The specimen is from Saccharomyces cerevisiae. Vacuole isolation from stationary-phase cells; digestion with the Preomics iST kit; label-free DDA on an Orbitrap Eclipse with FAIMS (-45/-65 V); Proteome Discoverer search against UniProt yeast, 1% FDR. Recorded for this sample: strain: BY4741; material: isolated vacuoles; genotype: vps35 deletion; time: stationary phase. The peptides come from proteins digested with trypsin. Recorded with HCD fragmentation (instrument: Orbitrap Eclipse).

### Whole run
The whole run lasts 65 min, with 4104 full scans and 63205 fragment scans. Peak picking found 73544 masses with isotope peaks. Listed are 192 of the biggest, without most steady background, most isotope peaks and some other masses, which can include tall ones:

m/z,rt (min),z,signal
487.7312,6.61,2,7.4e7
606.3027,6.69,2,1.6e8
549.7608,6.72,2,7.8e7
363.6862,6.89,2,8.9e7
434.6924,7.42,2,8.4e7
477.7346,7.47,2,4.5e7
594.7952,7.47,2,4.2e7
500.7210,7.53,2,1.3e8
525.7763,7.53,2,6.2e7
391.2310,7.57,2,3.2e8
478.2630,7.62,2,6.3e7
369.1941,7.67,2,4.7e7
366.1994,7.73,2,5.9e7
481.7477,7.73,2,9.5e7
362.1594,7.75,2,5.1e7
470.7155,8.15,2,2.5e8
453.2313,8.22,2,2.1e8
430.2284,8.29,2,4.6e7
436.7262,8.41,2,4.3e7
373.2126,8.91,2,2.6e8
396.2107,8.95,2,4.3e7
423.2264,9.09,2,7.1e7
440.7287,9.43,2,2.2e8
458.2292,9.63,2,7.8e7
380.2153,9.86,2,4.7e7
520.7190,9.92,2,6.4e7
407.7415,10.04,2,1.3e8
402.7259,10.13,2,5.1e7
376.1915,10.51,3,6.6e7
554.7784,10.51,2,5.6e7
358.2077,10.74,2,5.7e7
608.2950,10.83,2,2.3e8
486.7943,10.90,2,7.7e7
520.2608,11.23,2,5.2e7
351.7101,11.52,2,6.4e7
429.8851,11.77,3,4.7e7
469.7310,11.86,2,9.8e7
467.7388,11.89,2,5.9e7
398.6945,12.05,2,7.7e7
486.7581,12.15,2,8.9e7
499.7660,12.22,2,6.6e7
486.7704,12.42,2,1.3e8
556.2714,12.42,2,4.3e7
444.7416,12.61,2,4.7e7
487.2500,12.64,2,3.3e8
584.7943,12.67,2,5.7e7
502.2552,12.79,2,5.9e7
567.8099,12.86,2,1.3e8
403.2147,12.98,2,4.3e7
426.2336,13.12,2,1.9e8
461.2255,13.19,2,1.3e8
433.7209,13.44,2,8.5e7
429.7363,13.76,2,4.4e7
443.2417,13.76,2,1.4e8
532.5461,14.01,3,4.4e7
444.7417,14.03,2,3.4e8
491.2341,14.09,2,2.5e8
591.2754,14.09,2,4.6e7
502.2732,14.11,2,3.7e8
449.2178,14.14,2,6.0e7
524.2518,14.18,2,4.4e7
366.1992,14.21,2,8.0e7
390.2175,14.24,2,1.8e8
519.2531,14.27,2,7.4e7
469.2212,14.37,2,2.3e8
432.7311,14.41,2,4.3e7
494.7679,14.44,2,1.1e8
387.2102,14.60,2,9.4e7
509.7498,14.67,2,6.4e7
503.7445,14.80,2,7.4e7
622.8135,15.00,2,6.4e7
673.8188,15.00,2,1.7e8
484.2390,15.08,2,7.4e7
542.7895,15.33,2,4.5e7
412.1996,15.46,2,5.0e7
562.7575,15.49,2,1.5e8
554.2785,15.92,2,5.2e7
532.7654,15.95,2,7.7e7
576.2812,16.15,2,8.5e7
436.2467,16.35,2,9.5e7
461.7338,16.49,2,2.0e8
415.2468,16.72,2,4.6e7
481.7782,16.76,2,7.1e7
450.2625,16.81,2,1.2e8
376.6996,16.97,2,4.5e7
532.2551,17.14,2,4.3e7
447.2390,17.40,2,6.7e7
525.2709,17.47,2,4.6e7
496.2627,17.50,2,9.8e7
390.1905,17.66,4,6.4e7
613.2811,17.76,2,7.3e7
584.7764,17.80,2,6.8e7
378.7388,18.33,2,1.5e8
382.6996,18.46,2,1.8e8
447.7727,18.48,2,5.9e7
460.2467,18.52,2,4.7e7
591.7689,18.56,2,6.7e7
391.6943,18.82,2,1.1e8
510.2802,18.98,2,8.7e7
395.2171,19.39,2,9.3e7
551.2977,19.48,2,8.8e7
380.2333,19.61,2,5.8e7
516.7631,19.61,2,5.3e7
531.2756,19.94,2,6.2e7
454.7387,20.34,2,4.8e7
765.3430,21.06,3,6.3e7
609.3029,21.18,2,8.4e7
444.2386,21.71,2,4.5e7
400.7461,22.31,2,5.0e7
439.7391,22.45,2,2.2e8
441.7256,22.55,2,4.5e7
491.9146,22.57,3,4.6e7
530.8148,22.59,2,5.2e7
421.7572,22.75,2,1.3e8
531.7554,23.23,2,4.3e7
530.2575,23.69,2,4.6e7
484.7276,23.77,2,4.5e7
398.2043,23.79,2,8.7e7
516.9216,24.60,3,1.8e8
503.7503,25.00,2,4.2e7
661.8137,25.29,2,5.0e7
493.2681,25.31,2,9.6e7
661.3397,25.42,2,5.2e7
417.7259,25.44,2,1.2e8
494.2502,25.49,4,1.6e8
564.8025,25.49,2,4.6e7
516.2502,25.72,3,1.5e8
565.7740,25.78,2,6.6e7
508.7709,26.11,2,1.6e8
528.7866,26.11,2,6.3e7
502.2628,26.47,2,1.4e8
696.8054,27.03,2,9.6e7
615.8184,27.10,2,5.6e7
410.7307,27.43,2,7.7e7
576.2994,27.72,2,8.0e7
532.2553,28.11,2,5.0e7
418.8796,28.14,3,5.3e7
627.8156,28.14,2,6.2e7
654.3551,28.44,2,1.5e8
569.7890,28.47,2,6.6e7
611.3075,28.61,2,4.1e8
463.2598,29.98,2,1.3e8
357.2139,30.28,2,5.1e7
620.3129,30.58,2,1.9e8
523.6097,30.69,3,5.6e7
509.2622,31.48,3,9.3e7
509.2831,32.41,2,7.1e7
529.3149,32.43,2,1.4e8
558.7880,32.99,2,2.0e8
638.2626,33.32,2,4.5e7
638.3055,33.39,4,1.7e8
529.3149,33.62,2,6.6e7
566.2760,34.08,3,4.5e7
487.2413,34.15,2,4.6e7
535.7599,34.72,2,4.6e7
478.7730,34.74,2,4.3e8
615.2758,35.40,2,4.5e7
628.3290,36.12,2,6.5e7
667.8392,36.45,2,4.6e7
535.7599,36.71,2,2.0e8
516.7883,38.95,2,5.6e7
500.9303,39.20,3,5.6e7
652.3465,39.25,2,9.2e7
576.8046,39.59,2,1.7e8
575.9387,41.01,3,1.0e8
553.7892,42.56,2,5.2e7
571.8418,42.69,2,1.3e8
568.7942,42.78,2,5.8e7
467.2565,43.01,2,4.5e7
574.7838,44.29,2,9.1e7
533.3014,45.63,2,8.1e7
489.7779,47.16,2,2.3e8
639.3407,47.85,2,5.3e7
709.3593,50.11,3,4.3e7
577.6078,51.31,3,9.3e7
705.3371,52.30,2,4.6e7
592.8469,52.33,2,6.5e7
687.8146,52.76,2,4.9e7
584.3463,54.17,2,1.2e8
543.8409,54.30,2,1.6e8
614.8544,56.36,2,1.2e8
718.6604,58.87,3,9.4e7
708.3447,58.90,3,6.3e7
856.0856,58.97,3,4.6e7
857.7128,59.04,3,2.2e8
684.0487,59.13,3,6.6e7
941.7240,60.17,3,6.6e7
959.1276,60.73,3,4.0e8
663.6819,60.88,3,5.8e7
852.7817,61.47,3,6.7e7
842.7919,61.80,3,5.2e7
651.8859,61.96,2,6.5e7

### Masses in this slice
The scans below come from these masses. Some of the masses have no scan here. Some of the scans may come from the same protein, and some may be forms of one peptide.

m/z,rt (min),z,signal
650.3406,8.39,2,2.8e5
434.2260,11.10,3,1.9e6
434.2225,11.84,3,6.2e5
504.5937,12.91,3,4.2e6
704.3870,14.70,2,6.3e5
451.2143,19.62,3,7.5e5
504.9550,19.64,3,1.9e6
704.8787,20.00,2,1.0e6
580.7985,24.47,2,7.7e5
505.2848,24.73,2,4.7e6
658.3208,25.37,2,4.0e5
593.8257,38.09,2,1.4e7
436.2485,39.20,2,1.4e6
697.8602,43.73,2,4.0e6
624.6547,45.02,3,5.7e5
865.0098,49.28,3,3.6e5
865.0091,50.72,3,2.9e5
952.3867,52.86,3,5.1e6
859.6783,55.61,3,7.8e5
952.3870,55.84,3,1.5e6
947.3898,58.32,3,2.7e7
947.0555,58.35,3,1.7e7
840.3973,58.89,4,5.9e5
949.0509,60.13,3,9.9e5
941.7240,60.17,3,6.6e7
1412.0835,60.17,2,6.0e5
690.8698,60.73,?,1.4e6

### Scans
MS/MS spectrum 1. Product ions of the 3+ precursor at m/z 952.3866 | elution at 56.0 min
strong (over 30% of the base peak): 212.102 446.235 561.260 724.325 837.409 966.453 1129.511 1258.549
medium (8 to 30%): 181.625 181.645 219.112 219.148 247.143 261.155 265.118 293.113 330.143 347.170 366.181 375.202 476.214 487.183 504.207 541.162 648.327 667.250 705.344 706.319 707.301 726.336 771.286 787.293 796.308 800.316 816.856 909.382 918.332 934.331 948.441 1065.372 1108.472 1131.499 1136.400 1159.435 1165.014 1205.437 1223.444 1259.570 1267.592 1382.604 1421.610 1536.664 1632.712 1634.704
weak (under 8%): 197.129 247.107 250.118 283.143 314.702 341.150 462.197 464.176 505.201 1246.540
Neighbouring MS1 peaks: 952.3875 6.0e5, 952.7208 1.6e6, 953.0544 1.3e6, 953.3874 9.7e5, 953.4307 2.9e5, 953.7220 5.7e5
Likeliest peptide: VFM[Oxidation]DYDM[Oxidation]MASPNYEYEIYDANNK (0.45); or VFM[Oxidation]DYDMM[Oxidation]ASPNYEYEIYDANNK (0.45); or VFMDYDM[Oxidation]M[Oxidation]ASPNYEYEIYDANNK (0.10)
Source protein: Aminopeptidase Y (APE3, P37302)
Explained peaks, assuming the first: 212.102 (internal-PN) | 219.148 (a2) | 247.143 (b2) | 261.155 (y2) | 265.118 (internal-YE-CO) | 293.113 (internal-YE) | 366.181 (a3) | 375.202 (y3) | 446.235 (y4) | 462.197 (internal-SPNY) | 464.176 (internal-YDAN) | 504.207 (internal-PNYE) | 541.162 (internal-M[Oxidation]DYD) | 561.260 (y5) | 706.319 (y6-H2O) | 707.301 (y6-NH3) | 724.325 (y6) | 787.293 (b6) | 796.308 (internal-PNYEYE) | 816.856 (y13 2+) | 837.409 (y7) | 934.331 (b7) | 948.441 (y8-H2O) | 966.453 (y8) | 1065.372 (b8) | 1129.511 (y9) | 1136.400 (b9) | 1159.435 (b10-CH4SO) | 1205.437 (b10-H2O) | 1223.444 (b10) | 1258.549 (y10) | 1421.610 (y11) | 1632.712 (y13)

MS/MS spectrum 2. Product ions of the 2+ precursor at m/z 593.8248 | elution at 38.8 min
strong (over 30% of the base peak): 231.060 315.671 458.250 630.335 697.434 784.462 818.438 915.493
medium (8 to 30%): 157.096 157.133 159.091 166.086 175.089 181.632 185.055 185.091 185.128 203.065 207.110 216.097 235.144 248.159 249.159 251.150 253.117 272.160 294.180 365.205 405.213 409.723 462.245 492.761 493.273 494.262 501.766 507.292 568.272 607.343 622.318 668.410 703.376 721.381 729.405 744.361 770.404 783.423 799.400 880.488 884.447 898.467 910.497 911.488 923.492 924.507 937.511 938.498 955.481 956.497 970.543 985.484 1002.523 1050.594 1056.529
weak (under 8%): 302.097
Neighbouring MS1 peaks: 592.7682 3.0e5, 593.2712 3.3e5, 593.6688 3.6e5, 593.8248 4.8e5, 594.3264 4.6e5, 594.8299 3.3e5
Likeliest peptide: ALSPPVDGFVGK (0.99)
Source protein: Aminopeptidase Y (APE3, P37302)
Explained peaks: 157.133 (a2) | 185.128 (b2) | 272.160 (b3) | 294.180 (internal-PPV) | 409.723 (y8 2+) | 458.250 (y9 2+) | 492.761 (y10-H2O 2+) | 501.766 (y10 2+) | 507.292 (y5) | 622.318 (y6) | 703.376 (y7-H2O) | 721.381 (y7) | 818.438 (y8) | 884.447 (b9) | 898.467 (y9-NH3) | 915.493 (y9) | 1002.523 (y10)

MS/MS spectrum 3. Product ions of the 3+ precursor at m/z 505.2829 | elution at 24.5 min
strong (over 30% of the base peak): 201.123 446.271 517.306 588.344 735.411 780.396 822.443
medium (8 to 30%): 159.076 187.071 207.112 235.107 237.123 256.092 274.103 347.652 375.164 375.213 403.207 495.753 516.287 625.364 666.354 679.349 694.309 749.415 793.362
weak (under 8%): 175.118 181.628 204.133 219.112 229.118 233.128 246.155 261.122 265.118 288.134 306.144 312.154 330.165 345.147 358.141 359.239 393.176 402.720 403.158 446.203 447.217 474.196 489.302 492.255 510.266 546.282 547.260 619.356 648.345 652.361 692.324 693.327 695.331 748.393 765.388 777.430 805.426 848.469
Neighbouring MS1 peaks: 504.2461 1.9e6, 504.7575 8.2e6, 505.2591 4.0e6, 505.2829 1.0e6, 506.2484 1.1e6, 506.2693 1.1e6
Likeliest peptide: HTVATVGVPYK[Carboxymethyl]VGK (0.40)
Source protein: Aminopeptidase Y (APE3, P37302), if the peptide is right
Explained peaks: 204.133 (y2) | 375.213 (y6 2+) | 489.302 (y4) | 492.255 (b5-H2O) | 510.266 (b5) | 648.345 (b7-H2O) | 652.361 (y5) | 666.354 (b7) | 749.415 (y6)

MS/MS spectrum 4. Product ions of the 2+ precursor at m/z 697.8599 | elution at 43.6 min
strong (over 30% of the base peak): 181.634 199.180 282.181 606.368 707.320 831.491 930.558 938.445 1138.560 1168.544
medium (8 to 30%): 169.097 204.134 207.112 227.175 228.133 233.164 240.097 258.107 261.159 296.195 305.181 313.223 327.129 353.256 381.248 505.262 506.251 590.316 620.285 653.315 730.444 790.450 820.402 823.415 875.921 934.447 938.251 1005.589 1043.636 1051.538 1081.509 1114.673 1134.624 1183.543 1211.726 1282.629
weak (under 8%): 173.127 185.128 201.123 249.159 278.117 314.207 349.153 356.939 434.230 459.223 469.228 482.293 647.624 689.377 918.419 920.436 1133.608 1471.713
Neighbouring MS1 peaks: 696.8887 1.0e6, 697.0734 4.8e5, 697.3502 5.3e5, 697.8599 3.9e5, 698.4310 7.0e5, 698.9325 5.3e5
Likeliest peptide: IISFNLSDAETGK (0.99)
Source protein: Aminopeptidase Y (APE3, P37302)
Explained peaks: 199.180 (a2) | 204.134 (y2) | 227.175 (b2) | 296.195 (b3-H2O) | 305.181 (y3) | 314.207 (b3) | 349.153 (internal-SFN) | 434.230 (y4) | 505.262 (y5) | 620.285 (y6) | 707.320 (y7) | 820.402 (y8) | 934.447 (y9) | 1081.509 (y10) | 1168.544 (y11)

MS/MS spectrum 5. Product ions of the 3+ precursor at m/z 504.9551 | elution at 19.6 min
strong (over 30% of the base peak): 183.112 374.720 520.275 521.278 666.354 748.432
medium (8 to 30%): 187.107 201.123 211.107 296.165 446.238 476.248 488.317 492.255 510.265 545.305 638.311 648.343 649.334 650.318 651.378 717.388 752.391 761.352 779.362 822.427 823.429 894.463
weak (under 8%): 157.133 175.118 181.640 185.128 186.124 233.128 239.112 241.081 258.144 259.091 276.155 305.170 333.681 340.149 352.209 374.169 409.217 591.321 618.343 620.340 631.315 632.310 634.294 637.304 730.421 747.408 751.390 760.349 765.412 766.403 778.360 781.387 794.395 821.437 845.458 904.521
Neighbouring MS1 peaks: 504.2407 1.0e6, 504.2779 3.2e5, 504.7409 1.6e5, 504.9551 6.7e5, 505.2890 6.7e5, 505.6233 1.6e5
Likeliest peptide: HTVATVGVPYK[Carbamidomethyl]VGK (0.65); or HTVATVGVPYKVGK[Carbamidomethyl] (0.05)
Source protein: Aminopeptidase Y (APE3, P37302), if the peptide is right
Explained peaks, assuming the first: 183.112 (internal-TV-H2O) | 186.124 (y2-H2O) | 187.107 (y2-NH3) | 201.123 (internal-TV) | 239.112 (b2) | 258.144 (internal-TVG) | 296.165 (b6-H2O 2+) | 305.170 (b6 2+) | 333.681 (b7 2+) | 374.720 (y6 2+) | 409.217 (b4) | 446.238 (internal-PYK[Carbamidomethyl]) | 488.317 (y4) | 492.255 (b5-H2O) | 510.265 (b5) | 545.305 (internal-VPYK[Carbamidomethyl]) | 591.321 (b6-H2O) | 648.343 (b7-H2O) | 651.378 (y5) | 666.354 (b7) | 747.408 (b8-H2O) | 748.432 (y6) | 904.521 (y8)

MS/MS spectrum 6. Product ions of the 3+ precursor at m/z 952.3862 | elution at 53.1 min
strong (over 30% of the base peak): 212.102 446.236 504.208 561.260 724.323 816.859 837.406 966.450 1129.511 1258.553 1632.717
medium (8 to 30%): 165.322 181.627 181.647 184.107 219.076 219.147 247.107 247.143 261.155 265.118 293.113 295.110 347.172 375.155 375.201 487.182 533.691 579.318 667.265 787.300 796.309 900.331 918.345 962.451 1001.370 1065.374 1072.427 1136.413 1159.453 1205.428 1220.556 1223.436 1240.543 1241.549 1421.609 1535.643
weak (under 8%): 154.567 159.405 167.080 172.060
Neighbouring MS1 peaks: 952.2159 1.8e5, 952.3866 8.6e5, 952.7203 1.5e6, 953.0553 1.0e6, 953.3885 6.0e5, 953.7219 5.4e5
Likeliest peptide: VFM[Oxidation]DYDMM[Oxidation]ASPNYEYEIYDANNK (0.75); or VFM[Oxidation]DYDM[Oxidation]MASPNYEYEIYDANNK (0.15); or VFMDYDM[Oxidation]M[Oxidation]ASPNYEYEIYDANNK (0.10)
Source protein: Aminopeptidase Y (APE3, P37302)
Explained peaks, assuming the first: 184.107 (internal-PN-CO) | 212.102 (internal-PN) | 219.147 (a2) | 247.143 (b2) | 261.155 (y2) | 265.118 (internal-YE-CO) | 293.113 (internal-YE) | 295.110 (internal-FM[Oxidation]) | 375.201 (y3) | 446.236 (y4) | 504.208 (internal-PNYE) | 561.260 (y5) | 667.265 (internal-PNYEY) | 724.323 (y6) | 787.300 (b6) | 796.309 (internal-PNYEYE) | 816.859 (y13 2+) | 837.406 (y7) | 900.331 (b7-H2O) | 966.450 (y8) | 1001.370 (b8-CH4SO) | 1065.374 (b8) | 1129.511 (y9) | 1136.413 (b9) | 1205.428 (b10-H2O) | 1223.436 (b10) | 1240.543 (y10-H2O) | 1241.549 (y10-H2O iso1) | 1258.553 (y10) | 1421.609 (y11) | 1632.717 (y13)

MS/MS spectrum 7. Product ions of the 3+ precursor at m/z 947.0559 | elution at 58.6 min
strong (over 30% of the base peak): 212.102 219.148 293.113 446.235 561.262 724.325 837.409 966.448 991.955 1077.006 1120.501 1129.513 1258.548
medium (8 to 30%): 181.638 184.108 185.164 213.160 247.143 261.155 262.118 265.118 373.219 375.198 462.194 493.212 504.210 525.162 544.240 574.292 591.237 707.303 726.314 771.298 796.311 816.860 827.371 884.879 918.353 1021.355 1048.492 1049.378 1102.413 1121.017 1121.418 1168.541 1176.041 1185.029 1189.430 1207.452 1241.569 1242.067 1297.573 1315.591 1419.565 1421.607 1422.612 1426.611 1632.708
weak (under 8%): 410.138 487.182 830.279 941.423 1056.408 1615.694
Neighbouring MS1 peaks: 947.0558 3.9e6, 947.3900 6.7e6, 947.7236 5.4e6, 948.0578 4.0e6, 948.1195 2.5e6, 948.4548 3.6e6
Likeliest peptide: VFMDYDMM[Oxidation]ASPNYEYEIYDANNK (0.55); or VFMDYDM[Oxidation]MASPNYEYEIYDANNK (0.40)
Source protein: Aminopeptidase Y (APE3, P37302)
Explained peaks, assuming the first: 184.108 (internal-PN-CO) | 212.102 (internal-PN) | 219.148 (a2) | 247.143 (b2) | 261.155 (y2) | 265.118 (internal-YE-CO) | 293.113 (internal-YE) | 375.198 (y3) | 410.138 (internal-MDY) | 446.235 (y4) | 462.194 (internal-SPNY) | 493.212 (b4) | 504.210 (internal-PNYE) | 525.162 (internal-MDYD) | 544.240 (y5-NH3) | 561.262 (y5) | 707.303 (y6-NH3) | 724.325 (y6) | 771.298 (b6) | 796.311 (internal-PNYEYE) | 816.860 (y13 2+) | 837.409 (y7) | 966.448 (y8) | 1049.378 (b8) | 1056.408 (b9-CH4SO) | 1102.413 (b9-H2O) | 1129.513 (y9) | 1189.430 (b10-H2O) | 1207.452 (b10) | 1258.548 (y10) | 1421.607 (y11) | 1422.612 (y11 iso1) | 1615.694 (y13-NH3) | 1632.708 (y13)

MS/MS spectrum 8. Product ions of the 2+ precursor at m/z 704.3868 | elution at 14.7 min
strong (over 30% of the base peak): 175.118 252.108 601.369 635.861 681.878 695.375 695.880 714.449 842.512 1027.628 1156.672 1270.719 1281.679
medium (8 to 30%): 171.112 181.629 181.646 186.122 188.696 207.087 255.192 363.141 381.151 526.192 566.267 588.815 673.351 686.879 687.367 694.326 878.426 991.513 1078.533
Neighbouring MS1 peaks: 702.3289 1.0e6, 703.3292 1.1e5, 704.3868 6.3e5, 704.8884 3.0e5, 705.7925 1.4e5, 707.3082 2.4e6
Likeliest peptide: HNEK[Carbamidomethyl]QIALIER (0.90)
Source protein: Aminopeptidase Y (APE3, P37302)
Explained peaks: 175.118 (y1) | 252.108 (b2) | 363.141 (b3-H2O) | 381.151 (b3) | 566.267 (b4) | 601.369 (y5) | 635.861 (y10 2+) | 694.326 (b5) | 695.375 (parent-H2O 2+) | 695.880 (parent-NH3 2+) | 714.449 (y6) | 842.512 (y7) | 991.513 (b8) | 1027.628 (y8) | 1156.672 (y9) | 1270.719 (y10)

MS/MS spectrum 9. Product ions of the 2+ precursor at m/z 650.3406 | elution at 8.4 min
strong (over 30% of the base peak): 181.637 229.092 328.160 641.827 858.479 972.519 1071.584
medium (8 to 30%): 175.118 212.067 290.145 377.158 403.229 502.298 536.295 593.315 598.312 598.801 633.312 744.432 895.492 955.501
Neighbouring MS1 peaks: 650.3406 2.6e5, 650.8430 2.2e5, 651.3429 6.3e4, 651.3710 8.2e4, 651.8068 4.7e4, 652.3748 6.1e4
Likeliest peptide: NNVNNGK[Carbamidomethyl]VLDR (0.75)
Source protein: Aminopeptidase Y (APE3, P37302), if the peptide is right
Explained peaks: 175.118 (y1) | 212.067 (b2-NH3) | 229.092 (b2) | 290.145 (y2) | 328.160 (b3) | 403.229 (y3) | 502.298 (y4) | 536.295 (y9 2+) | 593.315 (y10 2+) | 641.827 (parent-NH3 2+) | 744.432 (y6) | 858.479 (y7) | 955.501 (y8-NH3) | 972.519 (y8) | 1071.584 (y9)

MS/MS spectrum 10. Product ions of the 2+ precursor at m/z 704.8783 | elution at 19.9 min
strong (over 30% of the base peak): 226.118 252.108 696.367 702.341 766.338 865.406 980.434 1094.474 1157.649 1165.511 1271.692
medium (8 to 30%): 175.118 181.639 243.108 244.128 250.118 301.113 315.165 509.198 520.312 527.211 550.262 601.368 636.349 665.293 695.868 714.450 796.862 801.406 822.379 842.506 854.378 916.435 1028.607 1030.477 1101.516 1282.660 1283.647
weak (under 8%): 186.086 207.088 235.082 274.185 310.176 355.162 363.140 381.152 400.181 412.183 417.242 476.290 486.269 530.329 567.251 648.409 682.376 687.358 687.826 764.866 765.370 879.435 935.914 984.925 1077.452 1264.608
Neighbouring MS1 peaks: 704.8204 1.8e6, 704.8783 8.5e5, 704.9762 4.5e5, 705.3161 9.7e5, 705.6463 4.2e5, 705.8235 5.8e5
Relative to scan 8, the neutral mass is about 0.98 Da heavier. The peaks in common include that scan's b2, b3, y1, y5, y6 and y7. Shifted by that mass, divided by the ion's charge: that scan's b4 to 567.251, y8 to 1028.607, y9 to 1157.649, y10 to 1271.692, y10 2+ to 636.349.
Likeliest peptide: HNEK[Carboxymethyl]QIALIER (0.75)
Source protein: Aminopeptidase Y (APE3, P37302), if the peptide is right
Explained peaks: 175.118 (y1) | 235.082 (b2-NH3) | 252.108 (b2) | 363.140 (b3-H2O) | 381.152 (b3) | 417.242 (y3) | 530.329 (y4) | 567.251 (b4) | 601.368 (y5) | 636.349 (y10 2+) | 695.868 (parent-H2O 2+) | 696.367 (parent-NH3 2+) | 714.450 (y6) | 842.506 (y7) | 879.435 (b7) | 1028.607 (y8) | 1157.649 (y9) | 1271.692 (y10)

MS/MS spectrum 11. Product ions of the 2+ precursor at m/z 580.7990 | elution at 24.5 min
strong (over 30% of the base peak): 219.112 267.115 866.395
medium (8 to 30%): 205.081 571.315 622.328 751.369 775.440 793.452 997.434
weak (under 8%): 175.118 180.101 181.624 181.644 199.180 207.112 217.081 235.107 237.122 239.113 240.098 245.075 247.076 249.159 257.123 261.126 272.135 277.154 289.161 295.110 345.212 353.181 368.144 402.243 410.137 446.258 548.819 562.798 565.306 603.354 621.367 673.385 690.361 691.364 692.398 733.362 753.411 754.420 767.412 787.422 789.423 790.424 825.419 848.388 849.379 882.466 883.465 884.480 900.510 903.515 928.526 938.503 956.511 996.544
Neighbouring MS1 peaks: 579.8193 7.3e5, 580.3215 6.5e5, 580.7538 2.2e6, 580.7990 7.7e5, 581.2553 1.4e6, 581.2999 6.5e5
Likeliest peptide: LIAHSVATYAD (0.65)
Source protein: Aminopeptidase Y (APE3, P37302), if the peptide is right
Explained peaks: 199.180 (a2) | 205.081 (y2) | 368.144 (y3) | 603.354 (b6-H2O) | 621.367 (b6) | 692.398 (b7) | 775.440 (b8-H2O) | 793.452 (b8) | 938.503 (b9-H2O) | 956.511 (b9)

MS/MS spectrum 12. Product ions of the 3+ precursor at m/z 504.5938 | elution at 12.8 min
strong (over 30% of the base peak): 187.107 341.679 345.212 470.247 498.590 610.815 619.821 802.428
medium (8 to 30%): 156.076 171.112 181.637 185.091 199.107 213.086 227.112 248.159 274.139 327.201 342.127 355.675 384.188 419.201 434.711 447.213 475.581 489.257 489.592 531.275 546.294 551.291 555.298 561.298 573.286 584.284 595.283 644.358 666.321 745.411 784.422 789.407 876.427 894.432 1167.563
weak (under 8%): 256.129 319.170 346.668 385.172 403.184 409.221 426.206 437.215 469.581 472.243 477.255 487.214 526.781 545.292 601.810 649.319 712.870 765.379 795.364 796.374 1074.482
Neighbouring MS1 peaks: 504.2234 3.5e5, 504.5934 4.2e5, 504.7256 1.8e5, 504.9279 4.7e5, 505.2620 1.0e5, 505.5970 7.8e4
Likeliest peptide: SK[Carboxymethyl]EGLHGTLGEPTK (0.75)
Source protein: Aminopeptidase Y (APE3, P37302), if the peptide is right
Explained peaks: 171.112 (internal-GL) | 199.107 (internal-PT) | 248.159 (y2) | 256.129 (b2-H2O) | 274.139 (b2) | 327.201 (y3-H2O) | 345.212 (y3) | 346.668 (b6-H2O 2+) | 355.675 (b6 2+) | 384.188 (b7 2+) | 385.172 (b3-H2O) | 403.184 (b3) | 409.221 (internal-LHGT) | 434.711 (b8 2+) | 437.215 (internal-EGLH) | 470.247 (y9 2+) | 475.581 (y13 3+) | 498.590 (parent-H2O 3+) | 531.275 (y5) | 545.292 (a5) | 546.294 (y11-H2O 2+) | 555.298 (y11 2+) | 573.286 (b5) | 584.284 (b11 2+) | 610.815 (y12-H2O 2+) | 619.821 (y12 2+) | 644.358 (y6) | 712.870 (y13 2+) | 745.411 (y7) | 784.422 (y8-H2O) | 802.428 (y8) | 1167.563 (b11)

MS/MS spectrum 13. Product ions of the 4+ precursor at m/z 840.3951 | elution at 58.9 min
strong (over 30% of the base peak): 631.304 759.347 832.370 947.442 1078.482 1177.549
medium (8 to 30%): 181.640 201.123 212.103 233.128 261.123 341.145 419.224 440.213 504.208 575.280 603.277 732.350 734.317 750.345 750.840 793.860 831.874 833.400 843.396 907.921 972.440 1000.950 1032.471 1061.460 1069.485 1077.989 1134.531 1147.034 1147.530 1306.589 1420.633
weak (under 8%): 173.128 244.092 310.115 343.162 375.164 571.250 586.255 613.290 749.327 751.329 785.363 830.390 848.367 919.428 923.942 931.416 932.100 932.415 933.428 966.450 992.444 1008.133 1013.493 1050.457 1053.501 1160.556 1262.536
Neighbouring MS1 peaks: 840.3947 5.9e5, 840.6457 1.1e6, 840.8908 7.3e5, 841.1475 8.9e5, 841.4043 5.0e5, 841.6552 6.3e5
Likeliest peptide: HGDPDNIVALGAHSDSVEEGPGINDDGSGTISLL (0.90)
Source protein: Aminopeptidase Y (APE3, P37302)
Explained peaks: 212.103 (internal-GPG) | 310.115 (b3) | 341.145 (internal-EGPG) | 343.162 (internal-DNI) | 375.164 (b7 2+) | 440.213 (internal-PDNI) | 749.327 (b7) | 750.345 (b15 2+) | 750.840 (b15 2+ iso1) | 793.860 (b16 2+) | 843.396 (b17 2+) | 907.921 (b18 2+) | 919.428 (b9) | 972.440 (b19 2+) | 992.444 (b20-NH3 2+) | 1000.950 (b20 2+) | 1069.485 (b22-NH3 2+) | 1077.989 (b22 2+) | 1134.531 (b23 2+) | 1306.589 (b26 2+)

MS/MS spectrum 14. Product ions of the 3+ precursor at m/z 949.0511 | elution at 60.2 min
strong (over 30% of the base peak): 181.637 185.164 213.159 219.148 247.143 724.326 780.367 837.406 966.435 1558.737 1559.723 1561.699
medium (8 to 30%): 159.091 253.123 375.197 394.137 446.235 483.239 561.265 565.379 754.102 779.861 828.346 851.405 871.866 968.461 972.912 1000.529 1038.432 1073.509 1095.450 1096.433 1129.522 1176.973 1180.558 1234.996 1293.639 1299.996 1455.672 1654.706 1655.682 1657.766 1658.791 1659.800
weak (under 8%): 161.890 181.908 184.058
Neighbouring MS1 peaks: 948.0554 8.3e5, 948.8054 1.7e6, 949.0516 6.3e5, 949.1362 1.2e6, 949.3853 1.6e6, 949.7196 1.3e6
Likeliest peptide: VFMDYDMMASPNYEYEIYDANNK plus a sodium ion in place of a proton (+21.982 Da), site not determined (0.90)
Source protein: Aminopeptidase Y (APE3, P37302)
Explained peaks: 219.148 (a2) | 247.143 (b2) | 375.197 (y3) | 446.235 (y4) | 561.265 (y5) | 724.326 (y6) | 837.406 (y7) | 966.435 (y8) | 1095.450 (y18 2+) | 1129.522 (y9) | 1176.973 (y19 2+) | 1299.996 (y21 2+) | 1654.706 (y13)

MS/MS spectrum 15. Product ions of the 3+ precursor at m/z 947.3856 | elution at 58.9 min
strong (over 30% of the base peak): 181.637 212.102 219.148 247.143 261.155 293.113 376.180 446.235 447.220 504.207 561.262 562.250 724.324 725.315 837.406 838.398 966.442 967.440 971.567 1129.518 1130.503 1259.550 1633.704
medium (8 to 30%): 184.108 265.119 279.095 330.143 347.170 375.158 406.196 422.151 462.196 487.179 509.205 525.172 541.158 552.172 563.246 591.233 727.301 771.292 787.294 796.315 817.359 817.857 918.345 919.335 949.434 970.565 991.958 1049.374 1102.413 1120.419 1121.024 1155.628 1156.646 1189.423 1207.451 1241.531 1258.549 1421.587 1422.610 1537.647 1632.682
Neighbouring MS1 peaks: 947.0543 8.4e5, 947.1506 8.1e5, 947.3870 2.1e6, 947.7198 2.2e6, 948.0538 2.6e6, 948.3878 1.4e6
Likeliest peptide: VFM[Oxidation]DYDMMASPNYEYEIYDAN[Deamidated]NK (0.85); or VFMDYDM[Oxidation]MASPNYEYEIYDAN[Deamidated]NK (0.05); or VFM[Oxidation]DYDMMASPNYEYEIYDANN[Deamidated]K (0.05)
Source protein: Aminopeptidase Y (APE3, P37302)
Explained peaks, assuming the first: 184.108 (internal-PN-CO) | 212.102 (internal-PN) | 219.148 (a2) | 247.143 (b2) | 261.155 (y2) | 265.119 (internal-YE-CO) | 293.113 (internal-YE) | 376.180 (y3) | 406.196 (internal-YEI) | 447.220 (y4) | 462.196 (internal-SPNY) | 504.207 (internal-PNYE) | 509.205 (b4) | 541.158 (internal-M[Oxidation]DYD) | 562.250 (y5) | 725.315 (y6) | 787.294 (b6) | 796.315 (internal-PNYEYE) | 817.359 (y13 2+) | 817.857 (y13 2+ iso1) | 838.398 (y7) | 918.345 (b7) | 949.434 (y8-H2O) | 967.440 (y8) | 1049.374 (b8) | 1102.413 (b9-H2O) | 1120.419 (b9) | 1130.503 (y9) | 1189.423 (b10-H2O) | 1207.451 (b10) | 1241.531 (y10-H2O) | 1259.550 (y10) | 1422.610 (y11) | 1633.704 (y13)

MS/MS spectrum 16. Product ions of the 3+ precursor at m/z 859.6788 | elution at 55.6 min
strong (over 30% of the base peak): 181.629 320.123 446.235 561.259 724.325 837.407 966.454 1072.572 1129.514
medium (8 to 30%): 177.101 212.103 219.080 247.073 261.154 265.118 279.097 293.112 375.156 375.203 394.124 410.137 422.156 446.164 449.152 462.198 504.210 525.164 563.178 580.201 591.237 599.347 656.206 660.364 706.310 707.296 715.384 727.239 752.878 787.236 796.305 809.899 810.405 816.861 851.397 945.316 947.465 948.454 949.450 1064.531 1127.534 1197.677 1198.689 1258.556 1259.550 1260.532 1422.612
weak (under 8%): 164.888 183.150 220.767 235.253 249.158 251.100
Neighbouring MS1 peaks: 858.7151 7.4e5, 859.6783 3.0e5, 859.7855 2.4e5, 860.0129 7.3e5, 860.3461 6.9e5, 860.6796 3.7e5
Against scan 14, the neutral mass is about 268.12 Da lighter. Recurring here: scan 14's y3, y4, y5, y6, y7, y8 and y9.
Likeliest peptide: MDYDMMASPNYEYEIYDANNK (0.99)
Source protein: Aminopeptidase Y (APE3, P37302)
Explained peaks: 212.103 (internal-PN) | 219.080 (a2) | 247.073 (b2) | 261.154 (y2) | 265.118 (internal-YE-CO) | 279.097 (internal-DY) | 293.112 (internal-YE) | 375.203 (y3) | 394.124 (internal-DYD) | 410.137 (b3) | 422.156 (internal-EYE) | 446.235 (y4) | 449.152 (internal-DMMA) | 462.198 (internal-SPNY) | 504.210 (internal-PNYE) | 525.164 (b4) | 561.259 (y5) | 656.206 (b5) | 706.310 (y6-H2O) | 707.296 (y6-NH3) | 724.325 (y6) | 787.236 (b6) | 816.861 (y13 2+) | 837.407 (y7) | 945.316 (b8) | 966.454 (y8) | 1129.514 (y9) | 1258.556 (y10) | 1259.550 (y10 iso1)

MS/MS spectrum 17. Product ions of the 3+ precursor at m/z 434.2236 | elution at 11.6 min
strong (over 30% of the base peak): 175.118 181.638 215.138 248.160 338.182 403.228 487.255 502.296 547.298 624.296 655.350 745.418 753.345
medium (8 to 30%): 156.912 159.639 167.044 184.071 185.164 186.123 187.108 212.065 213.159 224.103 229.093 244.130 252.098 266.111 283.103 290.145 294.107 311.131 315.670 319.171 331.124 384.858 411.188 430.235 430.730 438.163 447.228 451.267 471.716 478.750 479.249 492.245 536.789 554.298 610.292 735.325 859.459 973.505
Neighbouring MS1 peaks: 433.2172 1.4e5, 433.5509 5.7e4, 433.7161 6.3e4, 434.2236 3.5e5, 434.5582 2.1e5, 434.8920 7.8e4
Likeliest peptide: NNVNNGK[Carboxymethyl]VLDR (0.75)
Source protein: Aminopeptidase Y (APE3, P37302), if the peptide is right
Explained peaks: 175.118 (y1) | 212.065 (b2-NH3) | 229.093 (b2) | 290.145 (y2) | 311.131 (b3-NH3) | 403.228 (y3) | 430.235 (y7 2+) | 487.255 (y8 2+) | 502.296 (y4) | 536.789 (y9 2+) | 745.418 (y6) | 859.459 (y7) | 973.505 (y8)

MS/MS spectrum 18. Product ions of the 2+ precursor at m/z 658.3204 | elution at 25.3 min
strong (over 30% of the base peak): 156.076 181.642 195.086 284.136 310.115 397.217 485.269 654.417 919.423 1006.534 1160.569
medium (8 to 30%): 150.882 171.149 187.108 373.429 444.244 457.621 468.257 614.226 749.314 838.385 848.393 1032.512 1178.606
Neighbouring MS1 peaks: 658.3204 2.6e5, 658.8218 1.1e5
Against scan 13, this peptide measures about 2042.93 Da lighter. Recurring here: scan 13's b3, b7 and b9.
Likeliest peptide: HGDPDNIVALGAH (0.99)
Source protein: Aminopeptidase Y (APE3, P37302)
Explained peaks: 156.076 (y1) | 195.086 (b2) | 284.136 (y3) | 310.115 (b3) | 397.217 (y4) | 468.257 (y5) | 749.314 (b7) | 848.393 (b8) | 919.423 (b9) | 1006.534 (y10) | 1032.512 (b10) | 1160.569 (b12)

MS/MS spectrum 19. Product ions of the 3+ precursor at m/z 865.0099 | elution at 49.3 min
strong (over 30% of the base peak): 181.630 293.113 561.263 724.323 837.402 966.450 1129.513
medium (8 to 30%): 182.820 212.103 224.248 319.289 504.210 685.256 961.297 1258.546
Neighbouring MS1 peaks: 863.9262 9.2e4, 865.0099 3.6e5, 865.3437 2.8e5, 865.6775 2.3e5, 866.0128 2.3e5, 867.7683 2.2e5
Likeliest peptide: M[Oxidation]DYDMMASPNYEYEIYDANNK (0.40); or MDYDMM[Oxidation]ASPNYEYEIYDANNK (0.25); or MDYDM[Oxidation]MASPNYEYEIYDANNK (0.25)
Source protein: Aminopeptidase Y (APE3, P37302)
Explained peaks, assuming the first: 212.103 (internal-PN) | 293.113 (internal-YE) | 504.210 (internal-PNYE) | 561.263 (y5) | 724.323 (y6) | 837.402 (y7) | 961.297 (b8) | 966.450 (y8) | 1129.513 (y9) | 1258.546 (y10)

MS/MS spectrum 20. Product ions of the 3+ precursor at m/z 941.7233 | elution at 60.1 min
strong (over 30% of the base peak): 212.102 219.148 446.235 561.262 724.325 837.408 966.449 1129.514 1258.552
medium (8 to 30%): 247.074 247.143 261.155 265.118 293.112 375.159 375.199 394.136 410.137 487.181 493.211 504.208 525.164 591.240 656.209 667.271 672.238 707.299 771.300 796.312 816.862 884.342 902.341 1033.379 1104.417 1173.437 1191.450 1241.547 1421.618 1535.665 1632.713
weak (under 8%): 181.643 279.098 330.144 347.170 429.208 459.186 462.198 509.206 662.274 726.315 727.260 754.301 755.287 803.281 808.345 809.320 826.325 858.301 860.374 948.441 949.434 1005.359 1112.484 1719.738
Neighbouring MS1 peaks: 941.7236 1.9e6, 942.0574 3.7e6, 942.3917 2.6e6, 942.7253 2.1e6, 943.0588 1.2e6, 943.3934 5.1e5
Compared with scan 14, this peptide measures about 21.98 Da lighter. Recurring here: scan 14's b2, y3, y4, y5, y6, y7, y8 and y9. Moved by the same mass: that scan's y13 to 1632.713.
Likeliest peptide: VFMDYDMMASPNYEYEIYDANNK (0.99)
Source protein: Aminopeptidase Y (APE3, P37302)
Explained peaks: 212.102 (internal-PN) | 219.148 (a2) | 247.074 (internal-MD) | 247.143 (b2) | 261.155 (y2) | 265.118 (internal-YE-CO) | 279.098 (internal-DY) | 293.112 (internal-YE) | 375.199 (y3) | 410.137 (internal-MDY) | 429.208 (y4-NH3) | 446.235 (y4) | 462.198 (internal-SPNY) | 493.211 (b4) | 504.208 (internal-PNYE) | 525.164 (internal-MDYD) | 561.262 (y5) | 667.271 (internal-PNYEY) | 707.299 (y6-NH3) | 724.325 (y6) | 771.300 (b6) | 796.312 (internal-PNYEYE) | 808.345 (y13-NH3 2+) | 816.862 (y13 2+) | 837.408 (y7) | 860.374 (y14 2+) | 902.341 (b7) | 948.441 (y8-H2O) | 966.449 (y8) | 1033.379 (b8) | 1104.417 (b9) | 1112.484 (y9-NH3) | 1129.514 (y9) | 1173.437 (b10-H2O) | 1191.450 (b10) | 1258.552 (y10) | 1421.618 (y11) | 1535.665 (y12) | 1632.713 (y13) | 1719.738 (y14)

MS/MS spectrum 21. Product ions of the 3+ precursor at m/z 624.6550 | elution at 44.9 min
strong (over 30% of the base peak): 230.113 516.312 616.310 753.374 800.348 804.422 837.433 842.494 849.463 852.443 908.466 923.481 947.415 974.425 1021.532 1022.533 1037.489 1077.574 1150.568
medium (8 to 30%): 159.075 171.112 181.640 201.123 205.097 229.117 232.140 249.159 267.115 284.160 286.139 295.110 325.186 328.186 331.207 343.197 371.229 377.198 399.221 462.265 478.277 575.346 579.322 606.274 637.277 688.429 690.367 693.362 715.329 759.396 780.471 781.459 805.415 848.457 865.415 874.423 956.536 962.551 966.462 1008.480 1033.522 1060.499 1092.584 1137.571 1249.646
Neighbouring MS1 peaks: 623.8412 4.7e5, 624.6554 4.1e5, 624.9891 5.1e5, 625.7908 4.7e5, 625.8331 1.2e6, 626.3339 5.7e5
Likeliest peptide: FGFTAVVIYDNEPK[Carbamidomethyl]SK (0.25); or FGFTAVVIYDNEPKSK[Carbamidomethyl] (0.10)
Source protein: Aminopeptidase Y (APE3, P37302), if the peptide is right
Explained peaks, assuming the first: 205.097 (b2) | 516.312 (y4) | 616.310 (y10-H2O 2+) | 759.396 (y6) | 874.423 (y7) | 1037.489 (y8) | 1150.568 (y9) | 1249.646 (y10)

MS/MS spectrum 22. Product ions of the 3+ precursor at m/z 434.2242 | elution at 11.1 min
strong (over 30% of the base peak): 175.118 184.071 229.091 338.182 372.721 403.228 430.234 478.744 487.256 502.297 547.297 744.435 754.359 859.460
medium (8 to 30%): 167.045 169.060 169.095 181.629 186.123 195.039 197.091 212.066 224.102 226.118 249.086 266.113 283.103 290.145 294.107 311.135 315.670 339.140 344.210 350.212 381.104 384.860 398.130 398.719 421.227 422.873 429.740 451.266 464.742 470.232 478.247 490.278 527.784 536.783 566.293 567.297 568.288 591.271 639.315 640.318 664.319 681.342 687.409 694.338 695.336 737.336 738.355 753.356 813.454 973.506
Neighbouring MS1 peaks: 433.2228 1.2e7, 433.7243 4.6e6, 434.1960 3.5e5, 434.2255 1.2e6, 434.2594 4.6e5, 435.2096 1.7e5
Likeliest peptide: unassigned

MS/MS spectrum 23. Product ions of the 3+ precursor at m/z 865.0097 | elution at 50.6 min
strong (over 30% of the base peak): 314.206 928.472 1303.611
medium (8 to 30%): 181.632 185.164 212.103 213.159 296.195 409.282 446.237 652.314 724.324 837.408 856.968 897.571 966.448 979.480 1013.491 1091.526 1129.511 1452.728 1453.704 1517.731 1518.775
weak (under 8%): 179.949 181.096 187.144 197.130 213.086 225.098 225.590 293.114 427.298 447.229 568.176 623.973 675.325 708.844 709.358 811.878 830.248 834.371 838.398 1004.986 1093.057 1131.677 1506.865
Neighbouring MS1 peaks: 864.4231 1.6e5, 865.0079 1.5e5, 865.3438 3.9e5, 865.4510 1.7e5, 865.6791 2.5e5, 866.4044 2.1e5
Likeliest peptide: MDYDMM[Oxidation]ASPNYEYEIYDANNK (0.40); or MDYDM[Oxidation]MASPNYEYEIYDANNK (0.35); or M[Oxidation]DYDMMASPNYEYEIYDANNK (0.15)
Source protein: Aminopeptidase Y (APE3, P37302)
Explained peaks, assuming the first: 446.237 (y4) | 724.324 (y6) | 837.408 (y7) | 966.448 (y8) | 1129.511 (y9)

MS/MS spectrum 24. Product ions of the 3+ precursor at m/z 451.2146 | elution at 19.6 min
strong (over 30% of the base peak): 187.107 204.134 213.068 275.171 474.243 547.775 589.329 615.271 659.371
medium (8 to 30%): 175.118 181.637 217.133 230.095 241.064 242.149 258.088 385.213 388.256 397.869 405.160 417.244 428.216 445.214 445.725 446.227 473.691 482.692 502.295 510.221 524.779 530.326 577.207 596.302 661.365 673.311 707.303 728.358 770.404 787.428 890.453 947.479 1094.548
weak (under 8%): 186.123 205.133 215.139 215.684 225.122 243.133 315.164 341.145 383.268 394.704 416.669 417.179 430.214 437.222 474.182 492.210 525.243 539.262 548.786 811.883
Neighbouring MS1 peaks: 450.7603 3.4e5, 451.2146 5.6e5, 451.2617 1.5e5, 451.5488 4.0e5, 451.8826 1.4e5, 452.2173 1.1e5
Likeliest peptide: C[Carbamidomethyl]PFGDK[Carboxymethyl]SNLAGK (0.75)
Source protein: Aminopeptidase Y (APE3, P37302), if the peptide is right
Explained peaks: 186.123 (y2-H2O) | 187.107 (y2-NH3) | 204.134 (y2) | 230.095 (a2) | 242.149 (internal-LAG) | 258.088 (b2) | 275.171 (y3) | 315.164 (internal-SNL) | 388.256 (y4) | 397.869 (y11 3+) | 405.160 (b3) | 416.669 (b7-H2O 2+) | 437.222 (y8-NH3 2+) | 445.214 (parent-H2O 3+) | 445.725 (y8 2+) | 473.691 (b8-H2O 2+) | 474.182 (b8-NH3 2+) | 474.243 (y9 2+) | 482.692 (b8 2+) | 502.295 (y5) | 539.262 (y10-NH3 2+) | 547.775 (y10 2+) | 577.207 (b5) | 589.329 (y6) | 596.302 (y11 2+) | 890.453 (y8) | 947.479 (y9) | 1094.548 (y10)

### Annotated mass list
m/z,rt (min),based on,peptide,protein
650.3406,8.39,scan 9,NNVNNGK[Carbamidomethyl]VLDR (uncertain),"APE3, if the peptide is right"
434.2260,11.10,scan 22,no label,-
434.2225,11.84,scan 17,NNVNNGK[Carboxymethyl]VLDR (uncertain),"APE3, if the peptide is right"
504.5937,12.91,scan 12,SK[Carboxymethyl]EGLHGTLGEPTK (uncertain),"APE3, if the peptide is right"
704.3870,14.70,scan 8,HNEK[Carbamidomethyl]QIALIER,APE3
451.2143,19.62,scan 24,C[Carbamidomethyl]PFGDK[Carboxymethyl]SNLAGK (uncertain),"APE3, if the peptide is right"
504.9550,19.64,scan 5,HTVATVGVPYK[Carbamidomethyl]VGK (uncertain),"APE3, if the peptide is right"
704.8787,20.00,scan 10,HNEK[Carboxymethyl]QIALIER (uncertain),"APE3, if the peptide is right"
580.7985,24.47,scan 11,LIAHSVATYAD (uncertain),"APE3, if the peptide is right"
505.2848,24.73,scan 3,HTVATVGVPYK[Carboxymethyl]VGK (only a guess),"APE3, if the peptide is right"
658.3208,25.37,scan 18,HGDPDNIVALGAH,APE3
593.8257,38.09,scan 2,ALSPPVDGFVGK,APE3
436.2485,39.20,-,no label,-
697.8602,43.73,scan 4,IISFNLSDAETGK,APE3
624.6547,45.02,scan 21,FGFTAVVIYDNEPK[Carbamidomethyl]SK (only a guess),"APE3, if the peptide is right"
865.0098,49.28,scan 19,M[Oxidation]DYDMMASPNYEYEIYDANNK (site uncertain),APE3
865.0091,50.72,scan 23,MDYDMM[Oxidation]ASPNYEYEIYDANNK (site uncertain),APE3
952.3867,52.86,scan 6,VFM[Oxidation]DYDMM[Oxidation]ASPNYEYEIYDANNK (site uncertain),APE3
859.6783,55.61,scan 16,MDYDMMASPNYEYEIYDANNK,APE3
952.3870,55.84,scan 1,VFM[Oxidation]DYDM[Oxidation]MASPNYEYEIYDANNK (site uncertain),APE3
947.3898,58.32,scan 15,VFM[Oxidation]DYDMMASPNYEYEIYDAN[Deamidated]NK (site uncertain),APE3
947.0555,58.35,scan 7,VFMDYDMM[Oxidation]ASPNYEYEIYDANNK (site uncertain),APE3
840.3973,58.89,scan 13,HGDPDNIVALGAHSDSVEEGPGINDDGSGTISLL,APE3
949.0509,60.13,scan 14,"VFMDYDMMASPNYEYEIYDANNK and a sodium ion in place of a proton (+21.982 Da), position not fixed by the fragments",APE3
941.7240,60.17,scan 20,VFMDYDMMASPNYEYEIYDANNK,APE3
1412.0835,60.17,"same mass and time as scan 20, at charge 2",VFMDYDMMASPNYEYEIYDANNK,APE3
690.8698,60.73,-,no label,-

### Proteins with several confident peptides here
- Scans 1, 2, 4, 6, 7, 8, 13, 14, 15, 16, 18, 19, 20 and 23: 7 peptides of Aminopeptidase Y (APE3, P37302). These scans cover residues 146-158, 167-178, 200-210, 302-335 and 382-404 of its 537 residues. Scans 3, 5, 9, 10, 11, 12, 17, 21 and 24 may belong here too.